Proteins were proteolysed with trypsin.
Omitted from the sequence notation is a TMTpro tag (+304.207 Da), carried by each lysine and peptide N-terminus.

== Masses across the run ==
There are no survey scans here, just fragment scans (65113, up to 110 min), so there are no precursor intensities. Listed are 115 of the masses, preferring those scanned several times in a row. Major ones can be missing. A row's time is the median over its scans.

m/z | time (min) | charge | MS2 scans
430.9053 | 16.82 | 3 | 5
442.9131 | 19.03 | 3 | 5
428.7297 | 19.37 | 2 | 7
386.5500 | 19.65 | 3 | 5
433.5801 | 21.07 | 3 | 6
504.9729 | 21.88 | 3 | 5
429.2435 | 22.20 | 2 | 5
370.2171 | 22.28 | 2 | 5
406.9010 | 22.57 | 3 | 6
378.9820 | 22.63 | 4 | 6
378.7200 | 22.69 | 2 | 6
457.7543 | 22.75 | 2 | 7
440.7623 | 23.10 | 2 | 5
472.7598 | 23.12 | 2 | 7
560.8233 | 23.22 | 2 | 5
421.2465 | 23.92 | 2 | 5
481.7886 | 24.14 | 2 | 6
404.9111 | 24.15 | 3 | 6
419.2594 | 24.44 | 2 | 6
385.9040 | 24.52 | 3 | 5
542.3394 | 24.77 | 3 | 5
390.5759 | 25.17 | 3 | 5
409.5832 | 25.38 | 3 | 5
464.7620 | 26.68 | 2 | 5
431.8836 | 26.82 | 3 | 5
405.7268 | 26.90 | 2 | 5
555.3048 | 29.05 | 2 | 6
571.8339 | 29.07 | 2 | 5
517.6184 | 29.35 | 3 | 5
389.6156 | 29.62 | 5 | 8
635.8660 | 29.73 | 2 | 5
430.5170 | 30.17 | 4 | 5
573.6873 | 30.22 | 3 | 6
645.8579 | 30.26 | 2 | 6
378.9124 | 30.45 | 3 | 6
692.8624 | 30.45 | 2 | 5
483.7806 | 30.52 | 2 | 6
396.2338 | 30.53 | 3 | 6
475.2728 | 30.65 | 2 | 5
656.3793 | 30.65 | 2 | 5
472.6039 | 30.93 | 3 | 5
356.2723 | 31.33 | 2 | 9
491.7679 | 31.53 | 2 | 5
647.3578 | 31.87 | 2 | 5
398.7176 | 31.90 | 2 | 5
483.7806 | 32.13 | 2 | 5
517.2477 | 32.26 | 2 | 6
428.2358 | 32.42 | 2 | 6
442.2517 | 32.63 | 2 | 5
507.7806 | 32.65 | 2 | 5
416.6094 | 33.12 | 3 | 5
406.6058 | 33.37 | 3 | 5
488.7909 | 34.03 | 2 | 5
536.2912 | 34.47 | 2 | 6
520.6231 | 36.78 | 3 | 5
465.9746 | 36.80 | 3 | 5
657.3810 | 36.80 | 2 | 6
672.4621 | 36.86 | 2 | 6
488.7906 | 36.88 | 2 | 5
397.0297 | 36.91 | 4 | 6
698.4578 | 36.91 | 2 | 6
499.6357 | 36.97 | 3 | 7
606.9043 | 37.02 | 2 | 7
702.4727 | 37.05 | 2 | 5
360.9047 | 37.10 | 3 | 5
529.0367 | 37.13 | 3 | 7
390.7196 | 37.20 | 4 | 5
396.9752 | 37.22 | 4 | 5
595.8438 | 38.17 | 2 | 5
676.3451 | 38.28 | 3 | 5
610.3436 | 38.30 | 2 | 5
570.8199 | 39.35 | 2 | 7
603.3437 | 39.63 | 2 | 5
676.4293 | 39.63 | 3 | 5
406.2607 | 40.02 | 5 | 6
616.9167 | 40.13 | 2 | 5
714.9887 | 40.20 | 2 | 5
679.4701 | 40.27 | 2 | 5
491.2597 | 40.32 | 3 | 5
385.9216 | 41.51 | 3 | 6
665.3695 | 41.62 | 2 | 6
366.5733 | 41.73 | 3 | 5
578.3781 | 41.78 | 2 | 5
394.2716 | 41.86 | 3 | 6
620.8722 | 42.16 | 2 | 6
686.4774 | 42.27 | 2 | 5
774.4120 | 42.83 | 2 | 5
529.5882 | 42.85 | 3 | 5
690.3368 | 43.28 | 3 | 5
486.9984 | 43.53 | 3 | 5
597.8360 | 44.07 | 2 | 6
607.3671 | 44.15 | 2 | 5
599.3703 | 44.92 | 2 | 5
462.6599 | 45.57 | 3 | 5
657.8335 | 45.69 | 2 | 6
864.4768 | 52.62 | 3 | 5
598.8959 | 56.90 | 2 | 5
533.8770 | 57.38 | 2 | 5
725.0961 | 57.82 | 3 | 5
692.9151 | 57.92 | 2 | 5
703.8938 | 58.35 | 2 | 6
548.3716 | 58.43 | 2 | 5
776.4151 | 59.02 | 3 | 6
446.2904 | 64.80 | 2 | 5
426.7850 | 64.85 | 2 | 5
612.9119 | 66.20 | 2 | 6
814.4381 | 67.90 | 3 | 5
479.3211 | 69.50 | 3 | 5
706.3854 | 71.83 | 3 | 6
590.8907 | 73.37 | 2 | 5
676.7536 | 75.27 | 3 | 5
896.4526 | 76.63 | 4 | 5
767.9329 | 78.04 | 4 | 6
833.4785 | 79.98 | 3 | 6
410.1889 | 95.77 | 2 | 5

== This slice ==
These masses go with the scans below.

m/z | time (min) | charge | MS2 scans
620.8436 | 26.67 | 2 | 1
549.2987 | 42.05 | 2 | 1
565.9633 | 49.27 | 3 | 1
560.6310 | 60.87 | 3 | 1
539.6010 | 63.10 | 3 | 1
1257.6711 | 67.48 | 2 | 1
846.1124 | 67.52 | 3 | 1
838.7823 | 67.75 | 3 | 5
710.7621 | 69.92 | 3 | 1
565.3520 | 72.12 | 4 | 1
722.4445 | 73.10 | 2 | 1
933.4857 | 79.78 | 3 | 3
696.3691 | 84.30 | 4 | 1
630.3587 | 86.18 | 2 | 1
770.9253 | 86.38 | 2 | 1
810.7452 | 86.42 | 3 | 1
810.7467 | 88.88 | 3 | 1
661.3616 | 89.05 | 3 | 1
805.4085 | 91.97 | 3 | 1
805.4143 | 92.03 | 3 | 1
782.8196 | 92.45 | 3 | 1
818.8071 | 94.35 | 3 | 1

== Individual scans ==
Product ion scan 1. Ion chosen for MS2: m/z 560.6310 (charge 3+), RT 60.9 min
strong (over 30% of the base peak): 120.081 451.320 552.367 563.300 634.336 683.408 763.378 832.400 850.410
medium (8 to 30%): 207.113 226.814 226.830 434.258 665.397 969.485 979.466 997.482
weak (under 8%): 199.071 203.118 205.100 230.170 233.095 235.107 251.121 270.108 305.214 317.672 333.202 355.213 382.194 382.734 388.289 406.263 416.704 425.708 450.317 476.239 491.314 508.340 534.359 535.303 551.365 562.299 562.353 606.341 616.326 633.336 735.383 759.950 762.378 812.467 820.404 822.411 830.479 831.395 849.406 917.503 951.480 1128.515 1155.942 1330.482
Fragment assignments: 451.320 y1; 552.367 y2; 683.408 y3; 830.479 y4; 917.503 y5; 434.258 b1; 563.300 b2; 634.336 b3; 763.378 b4; 850.410 b5; 997.482 b6; 1128.515 b7; 534.359 y2-H2O; 665.397 y3-H2O; 333.202 y3-H2O++; 812.467 y4-H2O; 616.326 b3-H2O; 832.400 b5-H2O; 979.466 b6-H2O; 406.263 a1; 535.303 a2; 606.341 a3; 735.383 a4; 822.411 a5; 969.485 a6; 205.100 int. MT-CO; 207.113 int. SF-CO; 233.095 int. MT; 235.107 int. SF; 120.081 immonium F; 305.214 whole tag
Ranked matches:
  EEAESFMTK, 0.99

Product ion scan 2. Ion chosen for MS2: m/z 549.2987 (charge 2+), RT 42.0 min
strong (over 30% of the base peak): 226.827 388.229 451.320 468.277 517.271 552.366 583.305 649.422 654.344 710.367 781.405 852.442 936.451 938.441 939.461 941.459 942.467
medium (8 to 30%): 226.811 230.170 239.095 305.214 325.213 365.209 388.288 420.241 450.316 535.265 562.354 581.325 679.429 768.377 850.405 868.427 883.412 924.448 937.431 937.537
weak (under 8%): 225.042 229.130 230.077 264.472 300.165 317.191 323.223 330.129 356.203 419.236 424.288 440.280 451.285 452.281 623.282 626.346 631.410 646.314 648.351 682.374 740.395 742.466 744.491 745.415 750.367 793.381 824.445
Fragment assignments: 317.191 y3; 388.229 y4; 517.271 y5; 646.314 y6; 452.281 b1; 581.325 b2; 710.367 b3; 781.405 b4; 852.442 b5; 229.130 y2-NH3; 300.165 y3-NH3; 424.288 a1; 682.374 a3; 824.445 a5; 305.214 whole tag
Ranked matches:
  FEEAAAR, 0.99

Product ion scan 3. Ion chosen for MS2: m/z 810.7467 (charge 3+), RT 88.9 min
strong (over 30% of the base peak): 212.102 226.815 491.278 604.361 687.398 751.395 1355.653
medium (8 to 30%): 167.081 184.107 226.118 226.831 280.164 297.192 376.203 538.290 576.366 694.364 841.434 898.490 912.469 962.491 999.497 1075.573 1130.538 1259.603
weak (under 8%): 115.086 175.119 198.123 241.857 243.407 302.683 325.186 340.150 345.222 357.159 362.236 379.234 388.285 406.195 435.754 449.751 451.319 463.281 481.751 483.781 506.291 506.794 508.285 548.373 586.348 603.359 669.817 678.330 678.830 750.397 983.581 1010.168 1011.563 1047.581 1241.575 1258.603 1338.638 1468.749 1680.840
Fragment assignments: 175.119 y1; 345.222 y3; 508.285 y4; 694.364 y5; 841.434 y6; 912.469 y7; 999.497 y8; 1130.538 y9; 1258.603 y10; 1355.653 y11; 678.330 y11++; 1468.749 y12; 362.236 b1; 491.278 b2; 604.361 b3; 751.395 b4; 962.491 b6; 1075.573 b7; 1241.575 y10-NH3; 1338.638 y11-NH3; 669.817 y11-NH3++; 586.348 b3-H2O; 687.398 b4-CH4SO; 898.490 b6-CH4SO; 463.281 a2; 576.366 a3; 1047.581 a7; 184.107 int. PN-CO; 198.123 int. PQ-CO; 212.102 int. PN; 226.118 int. PQ; 325.186 int. PNI; 357.159 int. PQM; 678.830 y11++ iso1
Ranked matches:
  GEIM(ox)PNIPQMSAFWYAVR, 0.99

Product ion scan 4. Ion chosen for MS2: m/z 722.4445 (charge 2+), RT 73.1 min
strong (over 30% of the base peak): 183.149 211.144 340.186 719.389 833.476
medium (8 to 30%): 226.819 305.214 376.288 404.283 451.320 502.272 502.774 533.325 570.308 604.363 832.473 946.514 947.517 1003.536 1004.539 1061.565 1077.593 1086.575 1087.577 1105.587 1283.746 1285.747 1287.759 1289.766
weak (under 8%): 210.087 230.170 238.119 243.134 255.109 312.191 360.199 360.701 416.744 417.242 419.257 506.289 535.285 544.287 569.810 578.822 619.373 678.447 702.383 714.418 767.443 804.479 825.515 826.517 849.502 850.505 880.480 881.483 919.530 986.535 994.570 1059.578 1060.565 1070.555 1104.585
Fragment assignments: 451.320 y1; 678.447 y3; 825.515 y4; 419.257 b1; 506.289 b2; 619.373 b3; 880.480 b5; 305.214 whole tag; 881.483 b5 iso1
Ranked matches:
  NSIFNIK, 0.90

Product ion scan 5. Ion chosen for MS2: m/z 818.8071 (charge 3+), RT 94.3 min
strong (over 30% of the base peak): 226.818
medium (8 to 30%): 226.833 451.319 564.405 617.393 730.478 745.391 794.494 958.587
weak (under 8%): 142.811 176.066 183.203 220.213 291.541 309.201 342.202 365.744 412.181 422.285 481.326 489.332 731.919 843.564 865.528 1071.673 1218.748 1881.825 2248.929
Fragment assignments: 451.319 y1; 564.405 y2; 794.494 y4; 865.528 y5; 489.332 b2; 617.393 b3; 730.478 b4; 843.564 b5; 958.587 b6; 1071.673 b7; 1218.748 b8; 342.202 int. ILD
Ranked matches:
  ALQILDLFNEQATELK, 0.99

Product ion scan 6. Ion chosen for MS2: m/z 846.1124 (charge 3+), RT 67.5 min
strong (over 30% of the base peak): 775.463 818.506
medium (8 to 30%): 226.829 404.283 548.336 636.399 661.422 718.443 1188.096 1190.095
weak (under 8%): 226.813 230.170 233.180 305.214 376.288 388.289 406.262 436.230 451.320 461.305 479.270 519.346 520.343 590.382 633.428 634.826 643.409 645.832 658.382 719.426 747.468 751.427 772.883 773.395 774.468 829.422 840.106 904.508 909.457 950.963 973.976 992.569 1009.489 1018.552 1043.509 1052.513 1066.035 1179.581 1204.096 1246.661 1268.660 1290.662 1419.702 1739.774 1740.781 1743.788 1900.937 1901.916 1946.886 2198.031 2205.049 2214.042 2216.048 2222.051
Fragment assignments: no ion series assigned
Ranked matches: unassigned

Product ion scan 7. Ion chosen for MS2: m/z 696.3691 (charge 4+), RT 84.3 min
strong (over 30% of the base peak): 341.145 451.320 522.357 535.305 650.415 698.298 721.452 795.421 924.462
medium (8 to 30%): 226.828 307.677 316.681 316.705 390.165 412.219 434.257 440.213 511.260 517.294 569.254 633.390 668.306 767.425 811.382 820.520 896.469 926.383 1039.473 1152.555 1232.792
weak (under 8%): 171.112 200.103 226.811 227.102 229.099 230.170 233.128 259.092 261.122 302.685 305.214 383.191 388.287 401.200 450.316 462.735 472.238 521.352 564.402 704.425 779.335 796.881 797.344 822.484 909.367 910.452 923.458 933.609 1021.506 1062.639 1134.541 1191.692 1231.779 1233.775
Fragment assignments: 451.320 y1; 522.357 y2; 650.415 y3; 721.452 y4; 820.520 y5; 933.609 y6; 1062.639 y7; 1191.692 y8; 767.425 y11++; 434.257 b1; 535.305 b2; 795.421 b4; 924.462 b5; 1021.506 b6; 1152.555 b7; 633.390 y3-NH3; 704.425 y4-NH3; 517.294 b2-H2O; 1134.541 b7-H2O; 896.469 a5; 171.112 int. VA; 200.103 int. AQ; 227.102 int. EP; 229.099 int. PM; 233.128 int. PY-CO; 259.092 int. EE; 261.122 int. PY; 341.145 int. PEN; 390.165 int. PYE; 440.213 int. PENV; 569.254 int. PENVE; 668.306 int. PMPENV; 698.298 int. PENVEE; 305.214 whole tag
Ranked matches:
  ETPYEPMPENVEEIVAQAK, 0.99

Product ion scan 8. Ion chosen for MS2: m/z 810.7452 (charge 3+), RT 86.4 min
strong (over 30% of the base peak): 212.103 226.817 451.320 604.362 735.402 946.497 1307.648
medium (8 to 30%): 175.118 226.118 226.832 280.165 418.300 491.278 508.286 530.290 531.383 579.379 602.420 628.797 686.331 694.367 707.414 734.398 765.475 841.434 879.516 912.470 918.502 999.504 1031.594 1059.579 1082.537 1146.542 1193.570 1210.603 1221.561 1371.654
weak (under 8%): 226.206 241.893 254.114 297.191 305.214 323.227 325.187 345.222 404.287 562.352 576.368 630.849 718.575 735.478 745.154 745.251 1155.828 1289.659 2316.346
The same precursor as scan 3, but 2 min earlier. A modification may sit on another residue here, which would move the fragments between the two sites. Recurring here: that scan's b3, y1, y3, y4, y5, y6, y7 and y8.
Fragment assignments: 175.118 y1; 345.222 y3; 508.286 y4; 694.367 y5; 841.434 y6; 912.470 y7; 999.504 y8; 1146.542 y9; 1371.654 y11; 686.331 y11++; 491.278 b2; 604.362 b3; 735.402 b4; 946.497 b6; 1059.579 b7; 1082.537 y9-CH4SO; 1210.603 y10-CH4SO; 628.797 y10-H2O++; 1307.648 y11-CH4SO; 576.368 a3; 918.502 a6; 212.103 int. PN; 226.118 int. PQ; 325.187 int. PNI; 305.214 whole tag
Ranked matches:
  GEIMPNIPQM(ox)SAFWYAVR, 0.99

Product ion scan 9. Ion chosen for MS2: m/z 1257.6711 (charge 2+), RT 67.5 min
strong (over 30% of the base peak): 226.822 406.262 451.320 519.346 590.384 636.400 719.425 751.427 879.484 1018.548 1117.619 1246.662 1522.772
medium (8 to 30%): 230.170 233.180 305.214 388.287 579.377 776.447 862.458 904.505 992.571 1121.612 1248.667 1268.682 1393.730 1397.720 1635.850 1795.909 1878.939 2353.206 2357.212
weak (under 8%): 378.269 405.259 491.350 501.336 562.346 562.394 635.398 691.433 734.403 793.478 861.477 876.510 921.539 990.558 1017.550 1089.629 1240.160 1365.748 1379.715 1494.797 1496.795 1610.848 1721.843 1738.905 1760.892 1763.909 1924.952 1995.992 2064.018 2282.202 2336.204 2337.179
Fragment assignments: 451.320 y1; 579.377 y2; 636.400 y3; 751.427 y4; 879.484 y5; 992.571 y6; 1121.612 y7; 1268.682 y8; 1397.720 y9; 1496.795 y10; 1610.848 y11; 1738.905 y12; 1795.909 y13; 1924.952 y14; 1995.992 y15; 406.262 b1; 519.346 b2; 590.384 b3; 719.425 b4; 776.447 b5; 904.505 b6; 1018.548 b7; 1117.619 b8; 1246.662 b9; 1393.730 b10; 1522.772 b11; 1635.850 b12; 1763.909 b13; 1878.939 b14; 2064.018 b16; 562.346 y2-NH3; 734.403 y4-NH3; 861.477 y5-H2O; 862.458 y5-NH3; 1379.715 y9-H2O; 501.336 b2-H2O; 378.269 a1; 491.350 a2; 562.394 a3; 691.433 a4; 876.510 a6; 990.558 a7; 1089.629 a8; 1248.667 p-H2O++; 305.214 whole tag
Ranked matches:
  TLAEGQNVEFEIQDGQK, 0.99

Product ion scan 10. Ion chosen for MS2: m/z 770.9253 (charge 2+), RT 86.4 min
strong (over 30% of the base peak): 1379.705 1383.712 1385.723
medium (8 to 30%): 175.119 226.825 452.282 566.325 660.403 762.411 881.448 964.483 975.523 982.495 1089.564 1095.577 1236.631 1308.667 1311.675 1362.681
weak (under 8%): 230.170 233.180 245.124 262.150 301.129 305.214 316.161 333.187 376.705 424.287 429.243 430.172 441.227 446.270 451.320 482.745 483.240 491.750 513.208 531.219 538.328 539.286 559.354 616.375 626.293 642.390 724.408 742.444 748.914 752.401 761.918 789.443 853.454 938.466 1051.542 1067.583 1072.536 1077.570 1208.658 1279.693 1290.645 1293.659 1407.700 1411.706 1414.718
Fragment assignments: 175.119 y1; 262.150 y2; 333.187 y3; 446.270 y4; 559.354 y5; 660.403 y6; 789.443 y7; 975.523 y8; 1089.564 y9; 452.282 b1; 566.325 b2; 752.401 b3; 881.448 b4; 982.495 b5; 1095.577 b6; 1208.658 b7; 1279.693 b8; 245.124 y2-NH3; 316.161 y3-NH3; 429.243 y4-NH3; 642.390 y6-H2O; 1072.536 y9-NH3; 964.483 b5-H2O; 1077.570 b6-H2O; 424.287 a1; 538.328 a2; 724.408 a3; 853.454 a4; 1067.583 a6; 761.918 p-H2O++; 762.411 p-NH3++; 430.172 int. NWE; 531.219 int. NWET; 305.214 whole tag
Ranked matches:
  FNWETLIASR, 0.99

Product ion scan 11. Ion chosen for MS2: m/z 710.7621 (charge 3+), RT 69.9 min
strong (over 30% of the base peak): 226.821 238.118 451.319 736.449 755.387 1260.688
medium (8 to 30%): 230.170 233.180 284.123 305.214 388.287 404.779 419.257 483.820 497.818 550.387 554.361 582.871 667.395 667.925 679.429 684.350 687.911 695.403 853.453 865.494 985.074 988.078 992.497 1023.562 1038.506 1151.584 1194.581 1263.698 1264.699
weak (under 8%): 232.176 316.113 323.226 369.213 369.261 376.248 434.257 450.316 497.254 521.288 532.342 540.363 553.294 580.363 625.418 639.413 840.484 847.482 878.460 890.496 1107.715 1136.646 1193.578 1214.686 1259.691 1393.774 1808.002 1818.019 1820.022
Fragment assignments: 451.319 y1; 580.363 y2; 667.395 y3; 853.453 y5; 1023.562 y7; 1136.646 y8; 1393.774 y10; 369.261 b1++; 404.779 b2++; 497.818 b3++; 1107.715 b4; 554.361 b4++; 582.871 b5++; 639.413 b6++; 667.925 b7++; 840.484 b10++; 305.214 whole tag
Ranked matches:
  KAWLGLGESEK, 0.99

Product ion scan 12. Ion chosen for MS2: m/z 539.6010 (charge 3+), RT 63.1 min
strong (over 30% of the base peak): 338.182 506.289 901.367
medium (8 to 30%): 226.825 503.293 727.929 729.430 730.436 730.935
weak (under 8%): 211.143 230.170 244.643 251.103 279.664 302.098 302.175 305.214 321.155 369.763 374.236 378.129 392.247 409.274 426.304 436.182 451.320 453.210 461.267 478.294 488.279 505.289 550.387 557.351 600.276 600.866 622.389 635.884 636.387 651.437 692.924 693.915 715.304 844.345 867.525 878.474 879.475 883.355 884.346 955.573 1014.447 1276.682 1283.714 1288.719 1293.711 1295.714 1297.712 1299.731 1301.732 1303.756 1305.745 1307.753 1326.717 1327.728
Fragment assignments: 338.182 y2; 453.210 y3; 600.276 y4; 715.304 y5; 844.345 y6; 901.367 y7; 1014.447 y8; 392.247 b1; 506.289 b2; 321.155 y2-NH3; 436.182 y3-NH3; 883.355 y7-H2O; 884.346 y7-NH3; 488.279 b2-H2O; 478.294 a2; 211.143 int. PL; 302.098 int. GED; 378.129 int. DFD; 305.214 whole tag
Ranked matches:
  SNPLGEDFDYR, 0.99

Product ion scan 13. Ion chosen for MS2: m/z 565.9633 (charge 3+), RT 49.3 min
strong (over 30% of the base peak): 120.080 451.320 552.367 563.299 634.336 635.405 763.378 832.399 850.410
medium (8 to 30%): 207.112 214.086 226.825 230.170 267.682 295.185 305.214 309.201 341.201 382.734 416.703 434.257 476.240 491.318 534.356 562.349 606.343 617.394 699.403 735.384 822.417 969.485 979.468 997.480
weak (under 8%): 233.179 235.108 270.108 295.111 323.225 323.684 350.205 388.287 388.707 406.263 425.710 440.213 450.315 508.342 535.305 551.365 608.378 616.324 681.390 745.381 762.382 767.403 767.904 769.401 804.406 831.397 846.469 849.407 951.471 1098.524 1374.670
Against scan 1, the neutral mass is about 16.00 Da heavier. The peaks in common include scan 1's b1, b2, b3, b4, b5, b6, y1 and y2. Moved by the same mass: that scan's y3 to 699.403, y4 to 846.469.
Fragment assignments: 451.320 y1; 552.367 y2; 699.403 y3; 350.205 y3++; 846.469 y4; 434.257 b1; 563.299 b2; 634.336 b3; 763.378 b4; 850.410 b5; 997.480 b6; 534.356 y2-H2O; 267.682 y2-H2O++; 635.405 y3-CH4SO; 681.390 y3-H2O; 341.201 y3-H2O++; 616.324 b3-H2O; 832.399 b5-H2O; 979.468 b6-H2O; 406.263 a1; 535.305 a2; 606.343 a3; 735.384 a4; 822.417 a5; 969.485 a6; 207.112 int. SF-CO; 235.108 int. SF; 295.111 int. FM(ox); 120.080 immonium F; 305.214 whole tag
Ranked matches:
  EEAESFM(ox)TK, 0.99

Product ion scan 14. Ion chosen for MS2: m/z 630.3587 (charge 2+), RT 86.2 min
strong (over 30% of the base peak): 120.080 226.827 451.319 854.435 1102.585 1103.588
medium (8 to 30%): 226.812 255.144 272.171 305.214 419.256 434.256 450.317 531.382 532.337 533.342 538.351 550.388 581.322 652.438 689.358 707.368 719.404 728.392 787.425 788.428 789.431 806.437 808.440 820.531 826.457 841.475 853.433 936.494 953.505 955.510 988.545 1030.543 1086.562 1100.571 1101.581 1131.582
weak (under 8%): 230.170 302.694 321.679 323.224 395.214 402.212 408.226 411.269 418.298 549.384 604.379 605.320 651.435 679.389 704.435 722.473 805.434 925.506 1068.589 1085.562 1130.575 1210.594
Fragment assignments: 272.171 y2; 679.389 y5; 826.457 y6; 434.256 b1; 581.322 b2; 728.392 b3; 841.475 b4; 988.545 b5; 255.144 y2-NH3; 402.212 y3-NH3; 408.226 int. FFL; 120.080 immonium F; 305.214 whole tag
Ranked matches:
  EFFLFPR, 0.98

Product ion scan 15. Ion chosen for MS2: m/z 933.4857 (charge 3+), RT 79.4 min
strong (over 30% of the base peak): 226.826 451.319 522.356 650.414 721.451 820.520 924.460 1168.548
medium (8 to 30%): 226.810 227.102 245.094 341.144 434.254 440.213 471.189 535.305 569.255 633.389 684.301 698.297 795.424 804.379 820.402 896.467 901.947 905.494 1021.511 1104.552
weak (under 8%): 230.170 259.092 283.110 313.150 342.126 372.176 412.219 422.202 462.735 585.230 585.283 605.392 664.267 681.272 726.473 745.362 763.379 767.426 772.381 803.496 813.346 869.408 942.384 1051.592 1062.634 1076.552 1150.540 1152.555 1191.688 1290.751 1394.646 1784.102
Compared with scan 7, this peptide measures about 15.99 Da heavier. The peaks in common include scan 7's y1, y2, y3, y4, y5, y7, y8 and y11++. Shifted by that mass: that scan's b7 to 1168.548.
Fragment assignments: 451.319 y1; 522.356 y2; 650.414 y3; 721.451 y4; 820.520 y5; 1062.634 y7; 1191.688 y8; 1290.751 y9; 767.426 y11++; 434.254 b1; 535.305 b2; 795.424 b4; 924.460 b5; 1021.511 b6; 1168.548 b7; 1394.646 b9; 633.389 y3-NH3; 803.496 y5-NH3; 1104.552 b7-CH4SO; 1150.540 b7-H2O; 896.467 a5; 227.102 int. EP; 245.094 int. PM(ox); 259.092 int. EE; 341.144 int. PEN; 372.176 int. EEI; 440.213 int. PENV; 471.189 int. EPM(ox)P; 569.255 int. PENVE; 585.230 int. PM(ox)PEN; 684.301 int. PM(ox)PENV; 698.297 int. PENVEE
Ranked matches:
  ETPYEPM(ox)PENVEEIVAQAK, 0.99

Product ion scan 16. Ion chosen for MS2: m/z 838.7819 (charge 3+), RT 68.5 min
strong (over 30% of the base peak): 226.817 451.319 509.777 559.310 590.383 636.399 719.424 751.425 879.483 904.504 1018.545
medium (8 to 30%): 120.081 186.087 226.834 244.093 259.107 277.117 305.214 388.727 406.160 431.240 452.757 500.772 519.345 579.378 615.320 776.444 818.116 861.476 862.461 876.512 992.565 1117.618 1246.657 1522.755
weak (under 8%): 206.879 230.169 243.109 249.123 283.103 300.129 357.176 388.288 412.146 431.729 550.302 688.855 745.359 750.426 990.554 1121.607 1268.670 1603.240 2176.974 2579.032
The same neutral mass as scan 9, at another charge. Recurring here: scan 9's y1, y2, y3, y4, y5, y6, y7 and y8.
Fragment assignments: 451.319 y1; 579.378 y2; 636.399 y3; 751.425 y4; 879.483 y5; 992.565 y6; 1121.607 y7; 1268.670 y8; 519.345 b2; 590.383 b3; 719.424 b4; 776.444 b5; 904.504 b6; 1018.545 b7; 1117.618 b8; 1246.657 b9; 1522.755 b11; 861.476 y5-H2O; 862.461 y5-NH3; 431.240 y5-H2O++; 431.729 y5-NH3++; 876.512 a6; 990.554 a7; 186.087 int. GQ; 243.109 int. QN; 244.093 int. QD; 249.123 int. EF-CO; 259.107 int. EF-H2O; 277.117 int. EF; 300.129 int. GQN; 357.176 int. IQD; 406.160 int. EFE; 120.081 immonium F; 305.214 whole tag
Ranked matches:
  TLAEGQNVEFEIQDGQK, 0.99

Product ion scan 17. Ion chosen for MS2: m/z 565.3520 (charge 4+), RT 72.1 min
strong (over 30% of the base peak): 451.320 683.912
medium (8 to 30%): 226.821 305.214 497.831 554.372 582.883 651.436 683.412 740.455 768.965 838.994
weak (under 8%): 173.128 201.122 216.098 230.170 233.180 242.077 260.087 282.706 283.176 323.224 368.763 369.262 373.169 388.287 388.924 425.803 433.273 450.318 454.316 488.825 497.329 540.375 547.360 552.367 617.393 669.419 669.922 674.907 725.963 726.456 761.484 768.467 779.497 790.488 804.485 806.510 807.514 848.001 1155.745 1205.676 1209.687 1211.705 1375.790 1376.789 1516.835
Fragment assignments: 451.320 y1; 282.706 y2++; 651.436 y3; 779.497 y5; 369.262 b1++; 425.803 b2++; 454.316 b3++; 497.831 b4++; 554.372 b5++; 582.883 b6++; 683.912 b8++; 740.455 b9++; 768.965 b10++; 804.485 b11++; 848.001 b12++; 761.484 y5-H2O; 488.825 b4-H2O++; 617.393 b7-H2O++; 674.907 b8-H2O++; 838.994 b12-H2O++; 173.128 int. SI-CO; 201.122 int. SI; 216.098 int. GAS; 242.077 int. GSD-H2O; 260.087 int. GSD; 373.169 int. IGSD; 305.214 whole tag
Ranked matches:
  KLGSIGSDLGASIK, 0.99

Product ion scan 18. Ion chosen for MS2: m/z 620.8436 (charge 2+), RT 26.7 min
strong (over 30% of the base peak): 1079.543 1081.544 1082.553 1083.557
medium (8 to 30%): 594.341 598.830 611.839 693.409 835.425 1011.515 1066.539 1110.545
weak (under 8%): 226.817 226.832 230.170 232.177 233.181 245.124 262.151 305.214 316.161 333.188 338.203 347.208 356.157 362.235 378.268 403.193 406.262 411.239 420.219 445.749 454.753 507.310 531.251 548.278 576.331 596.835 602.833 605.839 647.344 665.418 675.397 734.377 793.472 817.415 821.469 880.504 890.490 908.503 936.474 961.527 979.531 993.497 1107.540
Fragment assignments: 262.151 y2; 333.188 y3; 420.219 y4; 548.278 y5; 647.344 y6; 734.377 y7; 835.425 y8; 406.262 b1; 507.310 b2; 594.341 b3; 693.409 b4; 821.469 b5; 908.503 b6; 979.531 b7; 245.124 y2-NH3; 316.161 y3-NH3; 403.193 y4-NH3; 531.251 y5-NH3; 817.415 y8-H2O; 576.331 b3-H2O; 675.397 b4-H2O; 890.490 b6-H2O; 961.527 b7-H2O; 378.268 a1; 665.418 a4; 793.472 a5; 880.504 a6; 611.839 p-H2O++; 305.214 whole tag
Ranked matches:
  TTSVQSASR, 0.99

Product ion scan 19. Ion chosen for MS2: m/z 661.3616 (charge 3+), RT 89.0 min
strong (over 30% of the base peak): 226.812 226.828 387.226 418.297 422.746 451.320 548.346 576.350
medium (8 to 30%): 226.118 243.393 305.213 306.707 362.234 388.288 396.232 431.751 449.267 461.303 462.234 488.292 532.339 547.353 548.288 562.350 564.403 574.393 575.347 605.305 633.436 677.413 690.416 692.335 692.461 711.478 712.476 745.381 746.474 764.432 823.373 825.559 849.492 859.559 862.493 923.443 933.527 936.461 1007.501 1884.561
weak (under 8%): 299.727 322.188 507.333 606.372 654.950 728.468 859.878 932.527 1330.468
Fragment assignments: 322.188 y2; 226.118 y3++; 548.288 y4; 605.305 y5; 692.335 y6; 823.373 y7; 936.461 y8; 1007.501 y9; 449.267 b2; 562.350 b3; 690.416 b4; 862.493 b6; 305.213 whole tag
Ranked matches:
  SGLQTALALMSGPEFR, 0.99

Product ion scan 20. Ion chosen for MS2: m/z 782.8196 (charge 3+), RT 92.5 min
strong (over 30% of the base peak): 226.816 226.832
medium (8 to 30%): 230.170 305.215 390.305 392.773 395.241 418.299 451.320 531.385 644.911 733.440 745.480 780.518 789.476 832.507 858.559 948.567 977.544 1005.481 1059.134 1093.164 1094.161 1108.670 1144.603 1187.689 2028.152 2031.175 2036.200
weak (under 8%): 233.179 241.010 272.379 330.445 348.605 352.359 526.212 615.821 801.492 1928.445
Fragment assignments: 451.320 y1; 644.911 y5++; 801.492 y8++; 418.299 b1; 531.385 b2; 745.480 b4; 858.559 b5; 1187.689 b8; 948.567 b11++; 390.305 a1; 305.215 whole tag
Ranked matches:
  LIVDLAEELYKK, 0.99

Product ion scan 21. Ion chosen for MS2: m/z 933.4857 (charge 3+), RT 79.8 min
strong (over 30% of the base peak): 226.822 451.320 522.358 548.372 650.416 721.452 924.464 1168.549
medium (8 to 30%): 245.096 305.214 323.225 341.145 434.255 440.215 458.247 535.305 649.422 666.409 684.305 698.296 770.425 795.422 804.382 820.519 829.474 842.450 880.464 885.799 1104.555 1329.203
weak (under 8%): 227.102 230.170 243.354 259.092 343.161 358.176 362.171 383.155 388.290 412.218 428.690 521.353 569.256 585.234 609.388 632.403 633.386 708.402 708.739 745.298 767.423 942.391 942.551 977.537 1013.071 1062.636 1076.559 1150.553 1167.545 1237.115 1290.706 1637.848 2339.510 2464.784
Same precursor as scan 15 and at about the same time. The peaks in common include scan 15's b7, y1, y2, y3, y4, y5, y7 and y11++.
Fragment assignments: 451.320 y1; 522.358 y2; 650.416 y3; 721.452 y4; 820.519 y5; 1062.636 y7; 767.423 y11++; 434.255 b1; 535.305 b2; 795.422 b4; 924.464 b5; 1168.549 b7; 632.403 y3-H2O; 633.386 y3-NH3; 880.464 y13-H2O++; 1104.555 b7-CH4SO; 1150.553 b7-H2O; 227.102 int. EP; 245.096 int. PM(ox); 259.092 int. EE; 341.145 int. PEN; 343.161 int. ENV; 362.171 int. TPY; 440.215 int. PENV; 569.256 int. PENVE; 585.234 int. PM(ox)PEN; 684.305 int. PM(ox)PENV; 698.296 int. PENVEE; 305.214 whole tag
Ranked matches:
  ETPYEPM(ox)PENVEEIVAQAK, 0.99

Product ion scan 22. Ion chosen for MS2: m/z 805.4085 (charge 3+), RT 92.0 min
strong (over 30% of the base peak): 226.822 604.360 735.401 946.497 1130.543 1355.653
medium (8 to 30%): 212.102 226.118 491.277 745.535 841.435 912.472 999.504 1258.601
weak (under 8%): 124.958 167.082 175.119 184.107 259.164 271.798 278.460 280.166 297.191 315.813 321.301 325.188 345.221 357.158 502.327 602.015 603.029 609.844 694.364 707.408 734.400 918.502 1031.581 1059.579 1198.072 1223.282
Relative to scan 8, the neutral mass is about 16.01 Da lighter. Shared peaks include scan 8's b6, b7, y1, y3, y5, y6, y7 and y8. Shifted by that mass: scan 8's y9 to 1130.543, y11 to 1355.653.
Fragment assignments: 175.119 y1; 345.221 y3; 694.364 y5; 841.435 y6; 912.472 y7; 999.504 y8; 1130.543 y9; 1258.601 y10; 1355.653 y11; 491.277 b2; 604.360 b3; 735.401 b4; 946.497 b6; 1059.579 b7; 707.408 a4; 918.502 a6; 1031.581 a7; 184.107 int. PN-CO; 212.102 int. PN; 226.118 int. PQ; 325.188 int. PNI; 357.158 int. PQM
Ranked matches:
  GEIMPNIPQMSAFWYAVR, 0.90

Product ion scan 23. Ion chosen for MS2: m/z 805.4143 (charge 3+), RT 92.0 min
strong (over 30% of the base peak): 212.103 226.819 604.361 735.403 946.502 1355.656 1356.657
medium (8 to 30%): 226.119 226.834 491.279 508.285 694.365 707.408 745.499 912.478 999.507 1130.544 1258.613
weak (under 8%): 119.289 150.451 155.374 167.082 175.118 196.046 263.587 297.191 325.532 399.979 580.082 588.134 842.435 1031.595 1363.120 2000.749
Same precursor as scan 22 and at about the same time. Recurring here: scan 22's b6, y1, y5, y7, y8, y9, y10 and y11.
Fragment assignments: 175.118 y1; 508.285 y4; 694.365 y5; 912.478 y7; 999.507 y8; 1130.544 y9; 1258.613 y10; 1355.656 y11; 491.279 b2; 604.361 b3; 735.403 b4; 946.502 b6; 707.408 a4; 212.103 int. PN; 226.119 int. PQ; 1356.657 y11 iso1
Ranked matches:
  GEIMPNIPQMSAFWYAVR, 0.99

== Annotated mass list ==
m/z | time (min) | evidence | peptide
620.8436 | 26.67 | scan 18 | TTSVQSASR
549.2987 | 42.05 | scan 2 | FEEAAAR
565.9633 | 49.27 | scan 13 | EEAESFM(ox)TK
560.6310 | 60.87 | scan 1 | EEAESFMTK
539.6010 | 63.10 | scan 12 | SNPLGEDFDYR
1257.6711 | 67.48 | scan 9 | TLAEGQNVEFEIQDGQK
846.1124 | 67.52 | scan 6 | unassigned
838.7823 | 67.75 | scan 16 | TLAEGQNVEFEIQDGQK
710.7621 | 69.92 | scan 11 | KAWLGLGESEK
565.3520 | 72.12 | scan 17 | KLGSIGSDLGASIK
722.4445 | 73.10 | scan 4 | NSIFNIK
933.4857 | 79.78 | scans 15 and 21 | ETPYEPM(ox)PENVEEIVAQAK
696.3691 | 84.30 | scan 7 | ETPYEPMPENVEEIVAQAK
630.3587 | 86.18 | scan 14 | EFFLFPR
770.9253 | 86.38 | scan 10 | FNWETLIASR
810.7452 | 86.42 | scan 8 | GEIMPNIPQM(ox)SAFWYAVR
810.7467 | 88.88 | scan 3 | GEIM(ox)PNIPQMSAFWYAVR
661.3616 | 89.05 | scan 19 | SGLQTALALMSGPEFR
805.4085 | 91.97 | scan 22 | GEIMPNIPQMSAFWYAVR
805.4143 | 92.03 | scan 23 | GEIMPNIPQMSAFWYAVR
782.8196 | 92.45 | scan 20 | LIVDLAEELYKK
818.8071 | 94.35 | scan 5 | ALQILDLFNEQATELK